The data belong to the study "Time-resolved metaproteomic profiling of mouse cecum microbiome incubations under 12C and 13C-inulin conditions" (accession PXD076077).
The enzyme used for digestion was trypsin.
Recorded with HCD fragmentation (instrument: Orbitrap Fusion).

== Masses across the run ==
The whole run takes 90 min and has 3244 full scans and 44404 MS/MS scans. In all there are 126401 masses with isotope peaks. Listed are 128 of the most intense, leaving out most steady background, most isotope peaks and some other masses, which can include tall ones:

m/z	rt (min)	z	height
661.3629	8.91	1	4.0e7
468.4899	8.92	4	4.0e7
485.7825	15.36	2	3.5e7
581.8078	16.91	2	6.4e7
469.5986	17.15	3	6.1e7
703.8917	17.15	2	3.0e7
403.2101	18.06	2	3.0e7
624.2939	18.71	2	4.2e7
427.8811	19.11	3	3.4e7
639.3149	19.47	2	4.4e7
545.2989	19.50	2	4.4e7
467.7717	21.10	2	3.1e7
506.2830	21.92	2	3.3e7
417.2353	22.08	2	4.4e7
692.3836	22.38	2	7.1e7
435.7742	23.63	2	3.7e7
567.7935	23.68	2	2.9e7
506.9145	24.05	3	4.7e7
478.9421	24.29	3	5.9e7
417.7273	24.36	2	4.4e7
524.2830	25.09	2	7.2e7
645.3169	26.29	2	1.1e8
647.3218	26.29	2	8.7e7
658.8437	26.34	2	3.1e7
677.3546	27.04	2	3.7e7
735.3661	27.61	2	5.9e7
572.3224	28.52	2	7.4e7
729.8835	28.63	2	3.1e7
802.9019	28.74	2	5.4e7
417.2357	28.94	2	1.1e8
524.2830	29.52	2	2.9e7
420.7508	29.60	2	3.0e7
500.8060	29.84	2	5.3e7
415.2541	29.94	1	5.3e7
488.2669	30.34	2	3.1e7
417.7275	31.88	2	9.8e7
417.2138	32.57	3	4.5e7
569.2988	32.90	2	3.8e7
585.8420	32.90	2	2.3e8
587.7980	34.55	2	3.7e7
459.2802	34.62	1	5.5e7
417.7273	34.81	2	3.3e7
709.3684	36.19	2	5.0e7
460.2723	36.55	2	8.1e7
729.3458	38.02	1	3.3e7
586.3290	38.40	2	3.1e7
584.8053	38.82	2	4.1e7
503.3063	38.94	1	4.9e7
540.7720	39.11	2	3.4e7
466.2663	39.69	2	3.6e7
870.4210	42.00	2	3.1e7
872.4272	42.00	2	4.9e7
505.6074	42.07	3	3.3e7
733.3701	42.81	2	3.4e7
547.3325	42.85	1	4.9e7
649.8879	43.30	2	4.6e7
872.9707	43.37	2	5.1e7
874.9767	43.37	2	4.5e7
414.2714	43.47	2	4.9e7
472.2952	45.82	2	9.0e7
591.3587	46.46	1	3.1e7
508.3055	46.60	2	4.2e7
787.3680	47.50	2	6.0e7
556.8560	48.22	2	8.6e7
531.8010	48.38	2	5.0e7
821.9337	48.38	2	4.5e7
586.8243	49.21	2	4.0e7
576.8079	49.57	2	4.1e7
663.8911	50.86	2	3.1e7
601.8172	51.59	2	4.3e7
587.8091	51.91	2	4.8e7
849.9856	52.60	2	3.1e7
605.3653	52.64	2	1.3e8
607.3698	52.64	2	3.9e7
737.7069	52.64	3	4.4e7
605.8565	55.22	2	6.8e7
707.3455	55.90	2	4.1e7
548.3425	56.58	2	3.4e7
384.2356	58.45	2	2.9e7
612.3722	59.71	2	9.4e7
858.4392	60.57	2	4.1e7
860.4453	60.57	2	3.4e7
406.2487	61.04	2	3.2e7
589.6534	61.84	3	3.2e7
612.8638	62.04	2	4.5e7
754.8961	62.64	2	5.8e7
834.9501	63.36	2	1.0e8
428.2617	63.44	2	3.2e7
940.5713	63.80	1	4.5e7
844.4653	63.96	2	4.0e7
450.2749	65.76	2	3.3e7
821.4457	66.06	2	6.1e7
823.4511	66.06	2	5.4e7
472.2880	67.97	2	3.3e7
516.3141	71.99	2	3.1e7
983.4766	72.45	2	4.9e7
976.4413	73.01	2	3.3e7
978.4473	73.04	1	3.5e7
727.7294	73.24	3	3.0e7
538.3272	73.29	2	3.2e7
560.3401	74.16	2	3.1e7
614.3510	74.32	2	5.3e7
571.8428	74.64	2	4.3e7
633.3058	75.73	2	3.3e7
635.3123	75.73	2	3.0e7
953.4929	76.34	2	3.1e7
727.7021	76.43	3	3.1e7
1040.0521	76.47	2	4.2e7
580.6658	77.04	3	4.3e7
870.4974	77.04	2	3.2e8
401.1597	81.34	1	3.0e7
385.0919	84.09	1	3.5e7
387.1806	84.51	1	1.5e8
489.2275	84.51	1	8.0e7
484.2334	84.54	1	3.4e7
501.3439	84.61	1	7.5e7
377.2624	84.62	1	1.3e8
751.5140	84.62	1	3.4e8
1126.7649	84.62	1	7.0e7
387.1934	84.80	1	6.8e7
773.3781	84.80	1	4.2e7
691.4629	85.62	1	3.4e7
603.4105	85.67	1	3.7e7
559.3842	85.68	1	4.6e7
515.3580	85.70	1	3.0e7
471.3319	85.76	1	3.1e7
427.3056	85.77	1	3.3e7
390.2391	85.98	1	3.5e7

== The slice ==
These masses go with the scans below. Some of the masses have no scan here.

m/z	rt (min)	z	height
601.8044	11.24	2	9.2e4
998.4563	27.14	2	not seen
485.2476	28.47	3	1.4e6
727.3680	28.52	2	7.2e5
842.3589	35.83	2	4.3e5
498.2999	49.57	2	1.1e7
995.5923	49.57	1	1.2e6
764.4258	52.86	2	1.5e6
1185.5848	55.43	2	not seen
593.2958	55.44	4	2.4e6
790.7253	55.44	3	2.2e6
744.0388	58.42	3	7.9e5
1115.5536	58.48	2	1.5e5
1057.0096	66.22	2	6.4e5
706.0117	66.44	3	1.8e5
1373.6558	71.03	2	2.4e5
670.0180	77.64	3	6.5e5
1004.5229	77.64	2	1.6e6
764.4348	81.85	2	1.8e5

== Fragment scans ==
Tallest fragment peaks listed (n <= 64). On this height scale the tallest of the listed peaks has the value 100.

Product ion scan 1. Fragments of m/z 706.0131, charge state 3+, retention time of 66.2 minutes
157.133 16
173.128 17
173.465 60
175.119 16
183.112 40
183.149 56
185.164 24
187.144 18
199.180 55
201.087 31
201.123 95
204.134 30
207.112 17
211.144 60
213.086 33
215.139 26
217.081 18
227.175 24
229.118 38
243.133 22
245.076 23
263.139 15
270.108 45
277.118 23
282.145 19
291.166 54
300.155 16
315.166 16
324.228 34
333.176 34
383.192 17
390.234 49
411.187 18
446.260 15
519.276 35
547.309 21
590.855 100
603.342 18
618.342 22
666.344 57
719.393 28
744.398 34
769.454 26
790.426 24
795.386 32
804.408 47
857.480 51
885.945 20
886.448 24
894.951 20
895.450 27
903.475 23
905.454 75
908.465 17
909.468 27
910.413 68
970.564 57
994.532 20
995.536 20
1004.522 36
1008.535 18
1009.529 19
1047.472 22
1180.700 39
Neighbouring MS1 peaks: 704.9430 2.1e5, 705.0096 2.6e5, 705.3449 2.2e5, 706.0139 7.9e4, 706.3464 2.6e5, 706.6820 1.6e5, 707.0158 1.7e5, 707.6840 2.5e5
Assignment: MADGTTLGQSFVDATATIGEK at M+3, probability 0.90
Annotated peaks: y3+ (333.176) | y4+ (446.260) | y5+ (547.309) | y6+ (618.342) | y7+ (719.393) | y8+ (790.426) | y9+ (905.454) | y10+ (1004.522) | y3-H2O+ (315.166)

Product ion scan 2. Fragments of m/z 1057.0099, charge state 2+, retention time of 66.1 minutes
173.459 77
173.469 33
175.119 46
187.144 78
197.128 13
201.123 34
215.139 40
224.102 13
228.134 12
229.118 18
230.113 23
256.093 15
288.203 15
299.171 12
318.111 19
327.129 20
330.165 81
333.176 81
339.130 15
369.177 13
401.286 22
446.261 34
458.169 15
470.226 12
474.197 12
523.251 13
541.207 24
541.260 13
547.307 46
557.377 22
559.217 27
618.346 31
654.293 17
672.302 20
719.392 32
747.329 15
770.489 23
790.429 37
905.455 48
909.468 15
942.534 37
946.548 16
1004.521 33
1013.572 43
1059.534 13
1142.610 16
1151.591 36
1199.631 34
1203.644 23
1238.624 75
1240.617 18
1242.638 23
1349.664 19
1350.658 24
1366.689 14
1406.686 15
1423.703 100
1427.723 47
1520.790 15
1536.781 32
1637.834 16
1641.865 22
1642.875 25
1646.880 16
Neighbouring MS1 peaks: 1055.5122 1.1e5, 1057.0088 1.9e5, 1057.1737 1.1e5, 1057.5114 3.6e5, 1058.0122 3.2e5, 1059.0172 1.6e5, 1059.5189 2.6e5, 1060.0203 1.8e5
Assignment: MADGTTLGQSFVDATATIGEK, probability 0.99
Annotated peaks: y3+ (333.176) | y4+ (446.261) | y5+ (547.307) | y6+ (618.346) | y7+ (719.392) | y8+ (790.429) | y9+ (905.455) | y10+ (1004.521) | y11+ (1151.591) | y12+ (1238.624) | y13+ (1366.689) | y14+ (1423.703) | y15+ (1536.781) | y16+ (1637.834) | b3+ (318.111) | b8+ (747.329) | y13-NH3+ (1349.664) | y14-NH3+ (1406.686) | b5-H2O+ (458.169) | b6-H2O+ (559.217) | b7-H2O+ (672.302) | internal-TL-CO (187.144) | internal-TL-H2O (197.128) | internal-TL (215.139) | internal-LGQ (299.171) | y13-NH3+ iso1 (1350.658)

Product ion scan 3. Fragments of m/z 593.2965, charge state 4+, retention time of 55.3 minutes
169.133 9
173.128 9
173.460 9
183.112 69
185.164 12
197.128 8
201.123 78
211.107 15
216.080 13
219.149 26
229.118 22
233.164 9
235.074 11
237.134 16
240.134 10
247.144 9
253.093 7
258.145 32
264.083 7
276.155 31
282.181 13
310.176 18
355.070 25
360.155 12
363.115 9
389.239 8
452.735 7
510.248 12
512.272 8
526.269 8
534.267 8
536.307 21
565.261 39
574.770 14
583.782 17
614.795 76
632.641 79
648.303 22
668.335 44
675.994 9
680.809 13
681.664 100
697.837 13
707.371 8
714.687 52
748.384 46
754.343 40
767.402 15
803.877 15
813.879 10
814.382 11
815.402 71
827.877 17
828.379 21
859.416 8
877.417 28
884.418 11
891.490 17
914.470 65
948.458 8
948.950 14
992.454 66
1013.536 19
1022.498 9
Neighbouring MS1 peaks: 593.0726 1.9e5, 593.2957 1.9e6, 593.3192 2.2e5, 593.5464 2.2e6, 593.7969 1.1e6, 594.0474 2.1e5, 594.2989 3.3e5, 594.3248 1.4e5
Assignment: EVVFGIRPEDVHDEPDFIEK, probability 0.99
Annotated peaks: y2+ (276.155) | y3+ (389.239) | y4+ (536.307) | y6+ (748.384) | y8+ (992.454) | y9++ (565.261) | y10++ (614.795) | y16++ (948.458) | y16+++ (632.641) | y17+++ (681.664) | y18+++ (714.687) | b2+ (229.118) | y2-H2O+ (258.145) | y7-H2O+ (859.416) | b2-H2O+ (211.107) | b3-H2O+ (310.176) | a2+ (201.123) | internal-VF-CO (219.149) | internal-VH (237.134) | internal-VF (247.144) | internal-HD (253.093) | internal-PDF (360.155)

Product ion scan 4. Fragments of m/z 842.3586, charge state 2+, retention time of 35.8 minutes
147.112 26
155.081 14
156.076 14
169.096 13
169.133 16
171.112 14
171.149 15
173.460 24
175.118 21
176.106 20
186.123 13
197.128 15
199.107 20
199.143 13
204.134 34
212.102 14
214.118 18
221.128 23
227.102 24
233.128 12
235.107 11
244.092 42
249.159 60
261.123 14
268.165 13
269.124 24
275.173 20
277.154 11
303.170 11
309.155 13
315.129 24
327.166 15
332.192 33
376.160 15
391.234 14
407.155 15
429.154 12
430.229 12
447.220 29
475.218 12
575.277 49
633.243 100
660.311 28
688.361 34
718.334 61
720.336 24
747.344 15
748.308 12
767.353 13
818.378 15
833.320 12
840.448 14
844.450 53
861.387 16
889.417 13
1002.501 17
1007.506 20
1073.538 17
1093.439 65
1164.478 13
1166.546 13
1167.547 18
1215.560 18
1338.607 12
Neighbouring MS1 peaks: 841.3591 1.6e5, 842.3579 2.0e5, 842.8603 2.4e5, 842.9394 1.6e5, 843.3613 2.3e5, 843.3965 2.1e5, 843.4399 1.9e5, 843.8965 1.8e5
Assignment: YIDGAAPYEAPC[+57.0215]YGH, probability 0.99
Annotated peaks: y1+ (156.076) | y3+ (376.160) | y5+ (633.243) | y7+ (833.320) | y9+ (1093.439) | y10+ (1164.478) | b2+ (277.154) | a2+ (249.159) | internal-DGA (244.092) | internal-DGAA (315.129)

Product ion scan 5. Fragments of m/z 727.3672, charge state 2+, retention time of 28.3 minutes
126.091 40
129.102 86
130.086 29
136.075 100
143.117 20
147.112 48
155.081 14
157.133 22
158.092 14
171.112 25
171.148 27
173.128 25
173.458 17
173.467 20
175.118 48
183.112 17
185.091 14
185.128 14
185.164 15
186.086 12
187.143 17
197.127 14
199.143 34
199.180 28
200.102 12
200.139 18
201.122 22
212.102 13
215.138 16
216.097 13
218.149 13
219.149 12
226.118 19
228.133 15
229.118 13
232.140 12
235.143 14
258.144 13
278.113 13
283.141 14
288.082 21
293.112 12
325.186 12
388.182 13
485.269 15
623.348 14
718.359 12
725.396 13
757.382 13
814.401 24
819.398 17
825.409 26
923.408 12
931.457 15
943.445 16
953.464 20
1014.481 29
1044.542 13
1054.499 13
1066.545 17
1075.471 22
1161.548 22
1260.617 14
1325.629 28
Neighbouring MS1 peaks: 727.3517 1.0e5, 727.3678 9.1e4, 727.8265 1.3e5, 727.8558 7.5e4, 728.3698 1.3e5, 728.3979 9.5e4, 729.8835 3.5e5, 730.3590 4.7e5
Assignment: KGSDLQSDITFSR, probability 0.90
Annotated peaks: y1+ (175.118) | y5+ (623.348) | y7+ (825.409) | y8+ (953.464) | y9+ (1066.545) | y12+ (1325.629) | b4+ (388.182) | y1-NH3+ (158.092) | parent-H2O++ (718.359)

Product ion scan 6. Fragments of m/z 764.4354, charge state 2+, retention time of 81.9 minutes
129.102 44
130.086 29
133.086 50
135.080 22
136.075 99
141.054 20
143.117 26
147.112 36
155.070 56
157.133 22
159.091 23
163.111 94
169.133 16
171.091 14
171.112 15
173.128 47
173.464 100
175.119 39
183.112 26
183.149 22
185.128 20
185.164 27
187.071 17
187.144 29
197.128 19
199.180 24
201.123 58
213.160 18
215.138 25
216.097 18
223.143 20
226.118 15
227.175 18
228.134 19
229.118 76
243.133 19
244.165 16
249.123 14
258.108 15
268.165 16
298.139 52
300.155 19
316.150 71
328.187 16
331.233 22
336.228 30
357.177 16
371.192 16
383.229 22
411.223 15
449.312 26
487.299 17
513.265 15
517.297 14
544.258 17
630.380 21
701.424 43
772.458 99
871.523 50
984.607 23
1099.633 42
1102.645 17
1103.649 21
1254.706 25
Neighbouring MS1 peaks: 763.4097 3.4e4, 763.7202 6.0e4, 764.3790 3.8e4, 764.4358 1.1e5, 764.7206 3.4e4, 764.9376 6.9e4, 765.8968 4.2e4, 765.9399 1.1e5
Assignment: LDSIDLVAALADALK, probability 0.50; else IDSIDLVAALADALK, probability 0.50
Annotated peaks (top candidate): y1+ (147.112) | y3+ (331.233) | y5+ (517.297) | y6+ (630.380) | y7+ (701.424) | y8+ (772.458) | y9+ (871.523) | y10+ (984.607) | y11+ (1099.633) | b2+ (229.118) | b3+ (316.150) | b5+ (544.258) | y1-H2O+ (129.102) | y1-NH3+ (130.086) | b3-H2O+ (298.139) | b4-H2O+ (411.223) | a2+ (201.123) | internal-ADA (258.108) | internal-LAD (300.155) | internal-DLV (328.187) | internal-ALAD (371.192)

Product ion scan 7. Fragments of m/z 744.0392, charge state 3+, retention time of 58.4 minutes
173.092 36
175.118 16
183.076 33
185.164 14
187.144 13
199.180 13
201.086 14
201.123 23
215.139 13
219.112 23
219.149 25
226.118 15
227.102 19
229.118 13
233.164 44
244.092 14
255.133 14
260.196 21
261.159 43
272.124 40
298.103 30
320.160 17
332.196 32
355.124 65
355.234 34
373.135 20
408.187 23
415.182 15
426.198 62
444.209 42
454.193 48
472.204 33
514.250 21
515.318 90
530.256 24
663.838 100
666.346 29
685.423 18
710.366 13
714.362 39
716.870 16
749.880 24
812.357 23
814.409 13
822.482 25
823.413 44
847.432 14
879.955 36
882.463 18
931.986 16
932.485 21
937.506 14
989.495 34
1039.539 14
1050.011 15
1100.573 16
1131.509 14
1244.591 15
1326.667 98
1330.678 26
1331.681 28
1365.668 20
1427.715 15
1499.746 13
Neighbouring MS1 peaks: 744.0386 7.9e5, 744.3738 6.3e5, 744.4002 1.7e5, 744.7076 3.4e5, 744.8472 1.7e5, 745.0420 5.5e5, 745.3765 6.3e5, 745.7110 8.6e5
Assignment: EADGVIFATPEYDHGIPSALK, probability 0.99
Annotated peaks: y2+ (260.196) | y5+ (515.318) | y7+ (685.423) | y8+ (822.482) | y9+ (937.506) | y10+ (1100.573) | y12+ (1326.667) | y12++ (663.838) | y13+ (1427.715) | y13++ (714.362) | y14++ (749.880) | y15++ (823.413) | y16++ (879.955) | b2+ (201.086) | b4+ (373.135) | b5+ (472.204) | y4-NH3++ (201.123) | y15-H2O++ (814.409) | b2-H2O+ (183.076) | b3-H2O+ (298.103) | b4-H2O+ (355.124) | b5-H2O+ (454.193) | a2+ (173.092) | a5+ (444.209) | internal-FA (219.112) | internal-PE (227.102) | internal-IF-CO (233.164) | internal-ADG (244.092) | internal-IF (261.159) | internal-DGV (272.124) | internal-FAT (320.160) | internal-IFA (332.196)

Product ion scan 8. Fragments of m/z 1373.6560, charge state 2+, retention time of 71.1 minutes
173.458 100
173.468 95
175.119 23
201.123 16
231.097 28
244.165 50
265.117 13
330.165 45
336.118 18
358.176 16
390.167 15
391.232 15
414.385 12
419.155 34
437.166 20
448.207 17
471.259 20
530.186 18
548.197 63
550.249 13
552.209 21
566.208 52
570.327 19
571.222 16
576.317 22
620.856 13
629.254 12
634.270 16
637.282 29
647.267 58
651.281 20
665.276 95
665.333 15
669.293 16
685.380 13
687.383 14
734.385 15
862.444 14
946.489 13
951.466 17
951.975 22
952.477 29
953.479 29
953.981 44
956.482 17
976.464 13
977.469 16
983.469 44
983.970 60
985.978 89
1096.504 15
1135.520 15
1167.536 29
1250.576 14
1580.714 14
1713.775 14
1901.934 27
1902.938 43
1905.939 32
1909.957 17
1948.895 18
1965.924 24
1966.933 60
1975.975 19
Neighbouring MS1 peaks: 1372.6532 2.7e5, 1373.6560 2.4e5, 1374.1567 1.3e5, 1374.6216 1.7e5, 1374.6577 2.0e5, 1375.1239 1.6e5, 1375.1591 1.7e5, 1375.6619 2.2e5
Assignment: DGYTEVIPPYLVNDASM[+15.9949]QGTGQFPK at M+3, probability 0.99
Annotated peaks: y2+ (244.165) | y3+ (391.232) | y5+ (576.317) | y7+ (734.385) | y8+ (862.444) | y10+ (1096.504) | y11+ (1167.536) | y18+ (1965.924) | y18++ (983.469) | b3+ (336.118) | b4+ (437.166) | b5+ (566.208) | b6+ (665.276) | b10+ (1135.520) | y18-CH4SO+ (1901.934) | y18-NH3+ (1948.895) | y18-CH4SO++ (951.466) | b4-H2O+ (419.155) | b5-H2O+ (548.197) | b6-H2O+ (647.267) | a6+ (637.282) | internal-TEV (330.165) | internal-PPY (358.176) | internal-IPPY (471.259) | internal-PPYLV (570.327) | y18-CH4SO++ iso1 (951.975) | y18-CH4SO++ iso2 (952.477) | y18++ iso1 (983.970) | y18-CH4SO+ iso1 (1902.938) | y18+ iso1 (1966.933)

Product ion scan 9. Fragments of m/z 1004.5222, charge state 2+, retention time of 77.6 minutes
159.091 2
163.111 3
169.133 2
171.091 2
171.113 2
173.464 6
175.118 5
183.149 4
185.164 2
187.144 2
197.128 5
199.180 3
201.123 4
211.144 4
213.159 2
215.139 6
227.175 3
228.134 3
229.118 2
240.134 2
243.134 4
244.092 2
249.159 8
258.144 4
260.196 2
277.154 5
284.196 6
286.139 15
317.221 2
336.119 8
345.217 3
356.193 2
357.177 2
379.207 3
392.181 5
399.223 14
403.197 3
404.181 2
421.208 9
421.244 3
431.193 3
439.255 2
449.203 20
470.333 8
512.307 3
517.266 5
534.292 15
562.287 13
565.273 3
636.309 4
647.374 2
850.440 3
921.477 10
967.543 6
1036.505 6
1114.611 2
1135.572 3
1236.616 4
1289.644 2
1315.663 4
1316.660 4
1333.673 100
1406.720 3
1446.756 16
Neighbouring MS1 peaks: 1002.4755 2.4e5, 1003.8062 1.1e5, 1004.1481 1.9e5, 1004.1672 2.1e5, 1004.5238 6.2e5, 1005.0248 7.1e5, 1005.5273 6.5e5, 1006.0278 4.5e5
Assignment: IYDGIIPTVDATIAGEFGR, probability 0.99
Annotated peaks: y1+ (175.118) | y3+ (379.207) | y5+ (565.273) | y6+ (636.309) | y8+ (850.440) | y9+ (921.477) | y10+ (1036.505) | y11+ (1135.572) | y12+ (1236.616) | y13+ (1333.673) | y14+ (1446.756) | b2+ (277.154) | b3+ (392.181) | b4+ (449.203) | b5+ (562.287) | y13-H2O+ (1315.663) | b4-H2O+ (431.193) | a2+ (249.159) | a4+ (421.208) | a5+ (534.292) | internal-GI (171.113) | internal-IP-CO (183.149) | internal-TI-CO (187.144) | internal-TI-H2O (197.128) | internal-II-CO (199.180) | internal-TV (201.123) | internal-IP (211.144) | internal-TI (215.139) | internal-II (227.175) | internal-GII (284.196) | internal-DGI (286.139) | internal-YDG (336.119) | internal-DGII (399.223) | y13-H2O+ iso1 (1316.660)

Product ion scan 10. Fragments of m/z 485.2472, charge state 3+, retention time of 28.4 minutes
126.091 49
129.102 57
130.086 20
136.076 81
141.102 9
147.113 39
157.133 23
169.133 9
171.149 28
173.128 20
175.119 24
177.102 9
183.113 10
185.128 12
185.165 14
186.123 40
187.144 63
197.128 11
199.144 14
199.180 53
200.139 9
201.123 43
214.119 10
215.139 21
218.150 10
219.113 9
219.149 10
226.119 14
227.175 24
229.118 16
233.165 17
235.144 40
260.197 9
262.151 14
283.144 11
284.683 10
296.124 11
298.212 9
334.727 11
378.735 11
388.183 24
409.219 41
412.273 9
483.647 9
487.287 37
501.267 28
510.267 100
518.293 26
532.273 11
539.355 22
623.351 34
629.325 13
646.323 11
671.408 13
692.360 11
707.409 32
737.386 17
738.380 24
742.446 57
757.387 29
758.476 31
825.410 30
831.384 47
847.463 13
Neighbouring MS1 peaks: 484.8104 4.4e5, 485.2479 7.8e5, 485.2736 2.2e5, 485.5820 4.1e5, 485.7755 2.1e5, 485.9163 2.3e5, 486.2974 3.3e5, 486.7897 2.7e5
Same neutral mass as scan 5, in a different charge state and at about the same time. Recurring here: that scan's b4+, y1+, y5+ and y7+.
Assignment: KGSDLQSDITFSR, probability 0.99
Annotated peaks: y1+ (175.119) | y2+ (262.151) | y3+ (409.219) | y4+ (510.267) | y5+ (623.351) | y6+ (738.380) | y7+ (825.410) | b2+ (186.123) | b4+ (388.183) | b5+ (501.267) | b6+ (629.325) | b8+ (831.384)

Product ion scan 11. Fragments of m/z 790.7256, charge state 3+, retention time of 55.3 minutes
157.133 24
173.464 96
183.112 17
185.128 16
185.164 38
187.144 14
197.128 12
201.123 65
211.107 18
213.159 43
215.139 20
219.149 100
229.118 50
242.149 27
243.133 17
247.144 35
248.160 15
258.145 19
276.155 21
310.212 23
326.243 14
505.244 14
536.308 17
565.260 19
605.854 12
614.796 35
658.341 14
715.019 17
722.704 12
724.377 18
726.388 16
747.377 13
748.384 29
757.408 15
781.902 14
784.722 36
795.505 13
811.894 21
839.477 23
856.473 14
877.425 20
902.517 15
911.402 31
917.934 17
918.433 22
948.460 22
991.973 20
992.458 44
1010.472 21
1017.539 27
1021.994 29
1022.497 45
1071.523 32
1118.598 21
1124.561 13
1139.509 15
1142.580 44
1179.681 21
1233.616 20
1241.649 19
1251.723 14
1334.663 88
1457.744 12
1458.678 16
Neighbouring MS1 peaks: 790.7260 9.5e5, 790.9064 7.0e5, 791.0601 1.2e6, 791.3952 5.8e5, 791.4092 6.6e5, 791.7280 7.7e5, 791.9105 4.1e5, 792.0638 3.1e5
The same neutral mass as scan 3, at another charge and at about the same time. The peaks in common include that scan's b2+, y2+, y4+, y6+, y8+, y9++, y10++ and y16++.
Assignment: EVVFGIRPEDVHDEPDFIEK, probability 0.99
Annotated peaks: y2+ (276.155) | y4+ (536.308) | y6+ (748.384) | y7+ (877.425) | y8+ (992.458) | y9++ (565.260) | y10++ (614.796) | y16++ (948.460) | y17++ (1021.994) | y18++ (1071.523) | b2+ (229.118) | b10+ (1142.580) | b11+ (1241.649) | b13++ (747.377) | b14++ (811.894) | b16++ (917.934) | y2-H2O+ (258.145) | b2-H2O+ (211.107) | b10-H2O+ (1124.561) | a2+ (201.123) | parent-H2O+++ (784.722) | b16++ iso1 (918.433) | y17++ iso1 (1022.497)

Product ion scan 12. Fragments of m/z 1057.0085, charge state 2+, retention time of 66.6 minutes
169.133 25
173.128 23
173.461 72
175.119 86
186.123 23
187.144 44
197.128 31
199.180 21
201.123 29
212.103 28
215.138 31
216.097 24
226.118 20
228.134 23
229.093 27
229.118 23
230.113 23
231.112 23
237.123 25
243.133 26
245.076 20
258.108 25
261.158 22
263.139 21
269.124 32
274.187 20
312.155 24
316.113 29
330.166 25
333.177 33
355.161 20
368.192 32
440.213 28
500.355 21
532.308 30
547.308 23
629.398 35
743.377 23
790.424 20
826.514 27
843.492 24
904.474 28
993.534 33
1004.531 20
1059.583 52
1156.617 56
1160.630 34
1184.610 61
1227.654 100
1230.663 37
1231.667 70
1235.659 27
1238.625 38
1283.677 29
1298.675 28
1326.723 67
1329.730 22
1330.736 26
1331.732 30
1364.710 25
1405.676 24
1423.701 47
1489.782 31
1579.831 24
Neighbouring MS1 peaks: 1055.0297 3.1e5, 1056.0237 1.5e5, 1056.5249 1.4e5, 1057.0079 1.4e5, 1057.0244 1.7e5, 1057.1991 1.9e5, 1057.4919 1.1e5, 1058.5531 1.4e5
The same precursor as scan 2. Recurring here: that scan's y3+, y5+, y8+, y10+, y12+ and y14+.
Assignment: MADGTTLGQSFVDATATIGEK, probability 0.90
Annotated peaks: y3+ (333.177) | y5+ (547.308) | y8+ (790.424) | y10+ (1004.531) | y12+ (1238.625) | y14+ (1423.701)

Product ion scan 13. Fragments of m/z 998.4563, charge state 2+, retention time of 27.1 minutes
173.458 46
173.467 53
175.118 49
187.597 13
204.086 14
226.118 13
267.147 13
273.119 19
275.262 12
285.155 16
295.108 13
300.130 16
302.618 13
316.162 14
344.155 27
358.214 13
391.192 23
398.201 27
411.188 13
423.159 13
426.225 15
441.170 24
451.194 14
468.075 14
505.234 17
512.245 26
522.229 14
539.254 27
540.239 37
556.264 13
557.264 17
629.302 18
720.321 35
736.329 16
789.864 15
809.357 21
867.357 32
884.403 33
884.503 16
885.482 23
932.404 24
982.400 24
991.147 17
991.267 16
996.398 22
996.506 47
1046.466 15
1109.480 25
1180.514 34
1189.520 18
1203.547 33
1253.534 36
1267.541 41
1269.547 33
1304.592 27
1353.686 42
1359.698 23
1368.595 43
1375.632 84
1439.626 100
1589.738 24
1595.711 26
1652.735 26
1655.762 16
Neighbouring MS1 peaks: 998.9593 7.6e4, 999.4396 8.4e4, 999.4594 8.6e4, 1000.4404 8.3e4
Assignment: ASNAGGVATSALEM[+15.9949]SQNSER, probability 0.99
Annotated peaks: y1+ (175.118) | y3+ (391.192) | y4+ (505.234) | y6+ (720.321) | y7+ (867.357) | y8+ (996.398) | y9+ (1109.480) | y10+ (1180.514) | y11+ (1267.541) | y12+ (1368.595) | y13+ (1439.626) | y15+ (1595.711) | y16+ (1652.735) | b3+ (273.119) | b4+ (344.155) | b7+ (557.264) | y8-CH4SO+ (932.404) | y11-CH4SO+ (1203.547) | y12-CH4SO+ (1304.592) | y13-CH4SO+ (1375.632) | y15-NH3++ (789.864) | b6-NH3+ (441.170) | b7-H2O+ (539.254) | b7-NH3+ (540.239) | a4+ (316.162) | internal-AGGV (285.155) | internal-NAGG (300.130)

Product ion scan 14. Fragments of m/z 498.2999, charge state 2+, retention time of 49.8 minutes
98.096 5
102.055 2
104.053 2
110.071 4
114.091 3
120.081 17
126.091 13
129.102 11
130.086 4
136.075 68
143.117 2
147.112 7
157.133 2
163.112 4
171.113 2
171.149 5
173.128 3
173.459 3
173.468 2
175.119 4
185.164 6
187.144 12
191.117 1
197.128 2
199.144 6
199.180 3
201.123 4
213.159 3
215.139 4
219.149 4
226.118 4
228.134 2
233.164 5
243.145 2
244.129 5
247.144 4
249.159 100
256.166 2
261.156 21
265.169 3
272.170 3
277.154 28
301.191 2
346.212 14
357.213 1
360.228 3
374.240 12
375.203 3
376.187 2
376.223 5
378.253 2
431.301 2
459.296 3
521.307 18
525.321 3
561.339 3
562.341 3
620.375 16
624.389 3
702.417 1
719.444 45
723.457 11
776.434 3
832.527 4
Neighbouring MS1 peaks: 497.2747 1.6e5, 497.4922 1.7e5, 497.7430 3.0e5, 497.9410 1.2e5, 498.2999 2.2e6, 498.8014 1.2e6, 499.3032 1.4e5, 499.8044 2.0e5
Assignment: YIVVFLNK, probability 0.98
Annotated peaks: y1+ (147.112) | y2+ (261.156) | y3+ (374.240) | y4+ (521.307) | y5+ (620.375) | y6+ (719.444) | y6++ (360.228) | y7+ (832.527) | b2+ (277.154) | b3+ (376.223) | y1-H2O+ (129.102) | y1-NH3+ (130.086) | y2-H2O+ (243.145) | y2-NH3+ (244.129) | y3-NH3+ (357.213) | y6-NH3+ (702.417) | a2+ (249.159) | internal-VV-CO (171.149) | internal-IV-CO (185.164) | internal-VV (199.144) | internal-IV (213.159) | internal-VF-CO (219.149) | internal-LN (228.134) | internal-VF (247.144) | internal-VVF (346.212) | internal-FLN (375.203) | internal-IVVF (459.296) | immonium F (120.081) | immonium Y (136.075)

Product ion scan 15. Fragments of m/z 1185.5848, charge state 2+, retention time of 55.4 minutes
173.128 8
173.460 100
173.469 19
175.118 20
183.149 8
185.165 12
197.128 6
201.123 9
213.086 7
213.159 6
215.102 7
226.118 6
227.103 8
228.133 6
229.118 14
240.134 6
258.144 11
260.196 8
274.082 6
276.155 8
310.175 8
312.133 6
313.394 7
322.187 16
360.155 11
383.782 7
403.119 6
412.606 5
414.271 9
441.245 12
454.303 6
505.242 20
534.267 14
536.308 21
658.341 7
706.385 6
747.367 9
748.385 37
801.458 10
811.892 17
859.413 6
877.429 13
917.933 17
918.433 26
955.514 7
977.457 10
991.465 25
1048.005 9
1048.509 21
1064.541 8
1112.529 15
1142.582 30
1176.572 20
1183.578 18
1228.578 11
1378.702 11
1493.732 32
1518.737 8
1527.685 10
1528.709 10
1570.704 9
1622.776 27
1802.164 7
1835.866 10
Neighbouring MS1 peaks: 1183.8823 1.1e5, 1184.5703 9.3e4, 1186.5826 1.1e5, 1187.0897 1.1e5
The same neutral mass as scan 11, at another charge and at about the same time. Recurring here: that scan's b10+, b13++, b14++, b16++, y2+, y4+, y6+ and y7+.
Assignment: EVVFGIRPEDVHDEPDFIEK, probability 0.99
Annotated peaks: y2+ (276.155) | y4+ (536.308) | y6+ (748.385) | y7+ (877.429) | y10+ (1228.578) | b2+ (229.118) | b7+ (801.458) | b10+ (1142.582) | b12+ (1378.702) | b13+ (1493.732) | b13++ (747.367) | b14+ (1622.776) | b14++ (811.892) | b16++ (917.933) | b17++ (991.465) | b18++ (1048.005) | b19++ (1112.529) | y2-H2O+ (258.144) | y7-H2O+ (859.413) | b3-H2O+ (310.175) | a2+ (201.123) | parent-H2O++ (1176.572) | internal-PD (213.086) | internal-DV (215.102) | internal-PE (227.103) | internal-PDF (360.155) | b16++ iso1 (918.433) | b18++ iso1 (1048.509)

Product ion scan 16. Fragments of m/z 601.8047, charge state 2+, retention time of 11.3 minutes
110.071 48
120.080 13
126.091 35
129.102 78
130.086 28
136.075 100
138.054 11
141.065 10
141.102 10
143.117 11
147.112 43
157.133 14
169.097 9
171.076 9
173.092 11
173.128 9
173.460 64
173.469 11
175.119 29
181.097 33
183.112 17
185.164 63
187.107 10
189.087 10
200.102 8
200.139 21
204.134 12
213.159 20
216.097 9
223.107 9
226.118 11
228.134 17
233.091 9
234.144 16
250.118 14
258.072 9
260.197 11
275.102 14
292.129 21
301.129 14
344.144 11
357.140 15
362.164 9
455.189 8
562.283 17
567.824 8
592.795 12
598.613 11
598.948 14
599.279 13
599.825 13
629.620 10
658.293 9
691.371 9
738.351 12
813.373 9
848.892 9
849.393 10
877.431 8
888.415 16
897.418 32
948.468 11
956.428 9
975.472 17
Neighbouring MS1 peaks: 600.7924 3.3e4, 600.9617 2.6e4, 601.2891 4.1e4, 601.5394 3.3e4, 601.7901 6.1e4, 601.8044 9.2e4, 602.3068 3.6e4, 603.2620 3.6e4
Assignment: QVADQVAAGESK, probability 0.90
Annotated peaks: y1+ (147.112) | y2+ (234.144) | y6+ (562.283) | y10+ (975.472) | b2+ (228.134) | y1-H2O+ (129.102) | y1-NH3+ (130.086) | a2+ (200.139) | parent-H2O++ (592.795)

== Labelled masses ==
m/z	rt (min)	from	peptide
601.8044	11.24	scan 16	QVADQVAAGESK
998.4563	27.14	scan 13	ASNAGGVATSALEM[+15.9949]SQNSER
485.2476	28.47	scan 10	KGSDLQSDITFSR
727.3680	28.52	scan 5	KGSDLQSDITFSR
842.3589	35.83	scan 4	YIDGAAPYEAPC[+57.0215]YGH
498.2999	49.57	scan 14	YIVVFLNK
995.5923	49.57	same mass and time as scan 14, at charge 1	YIVVFLNK
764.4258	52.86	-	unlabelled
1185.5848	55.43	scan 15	EVVFGIRPEDVHDEPDFIEK
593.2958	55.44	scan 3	EVVFGIRPEDVHDEPDFIEK
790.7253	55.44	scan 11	EVVFGIRPEDVHDEPDFIEK
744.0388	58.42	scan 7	EADGVIFATPEYDHGIPSALK
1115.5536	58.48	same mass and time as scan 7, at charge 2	EADGVIFATPEYDHGIPSALK
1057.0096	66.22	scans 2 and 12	MADGTTLGQSFVDATATIGEK
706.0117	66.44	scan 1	MADGTTLGQSFVDATATIGEK at M+3
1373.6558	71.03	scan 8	DGYTEVIPPYLVNDASM[+15.9949]QGTGQFPK at M+3
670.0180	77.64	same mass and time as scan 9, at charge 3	IYDGIIPTVDATIAGEFGR
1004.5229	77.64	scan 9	IYDGIIPTVDATIAGEFGR
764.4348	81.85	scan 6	LDSIDLVAALADALK (I or L uncertain)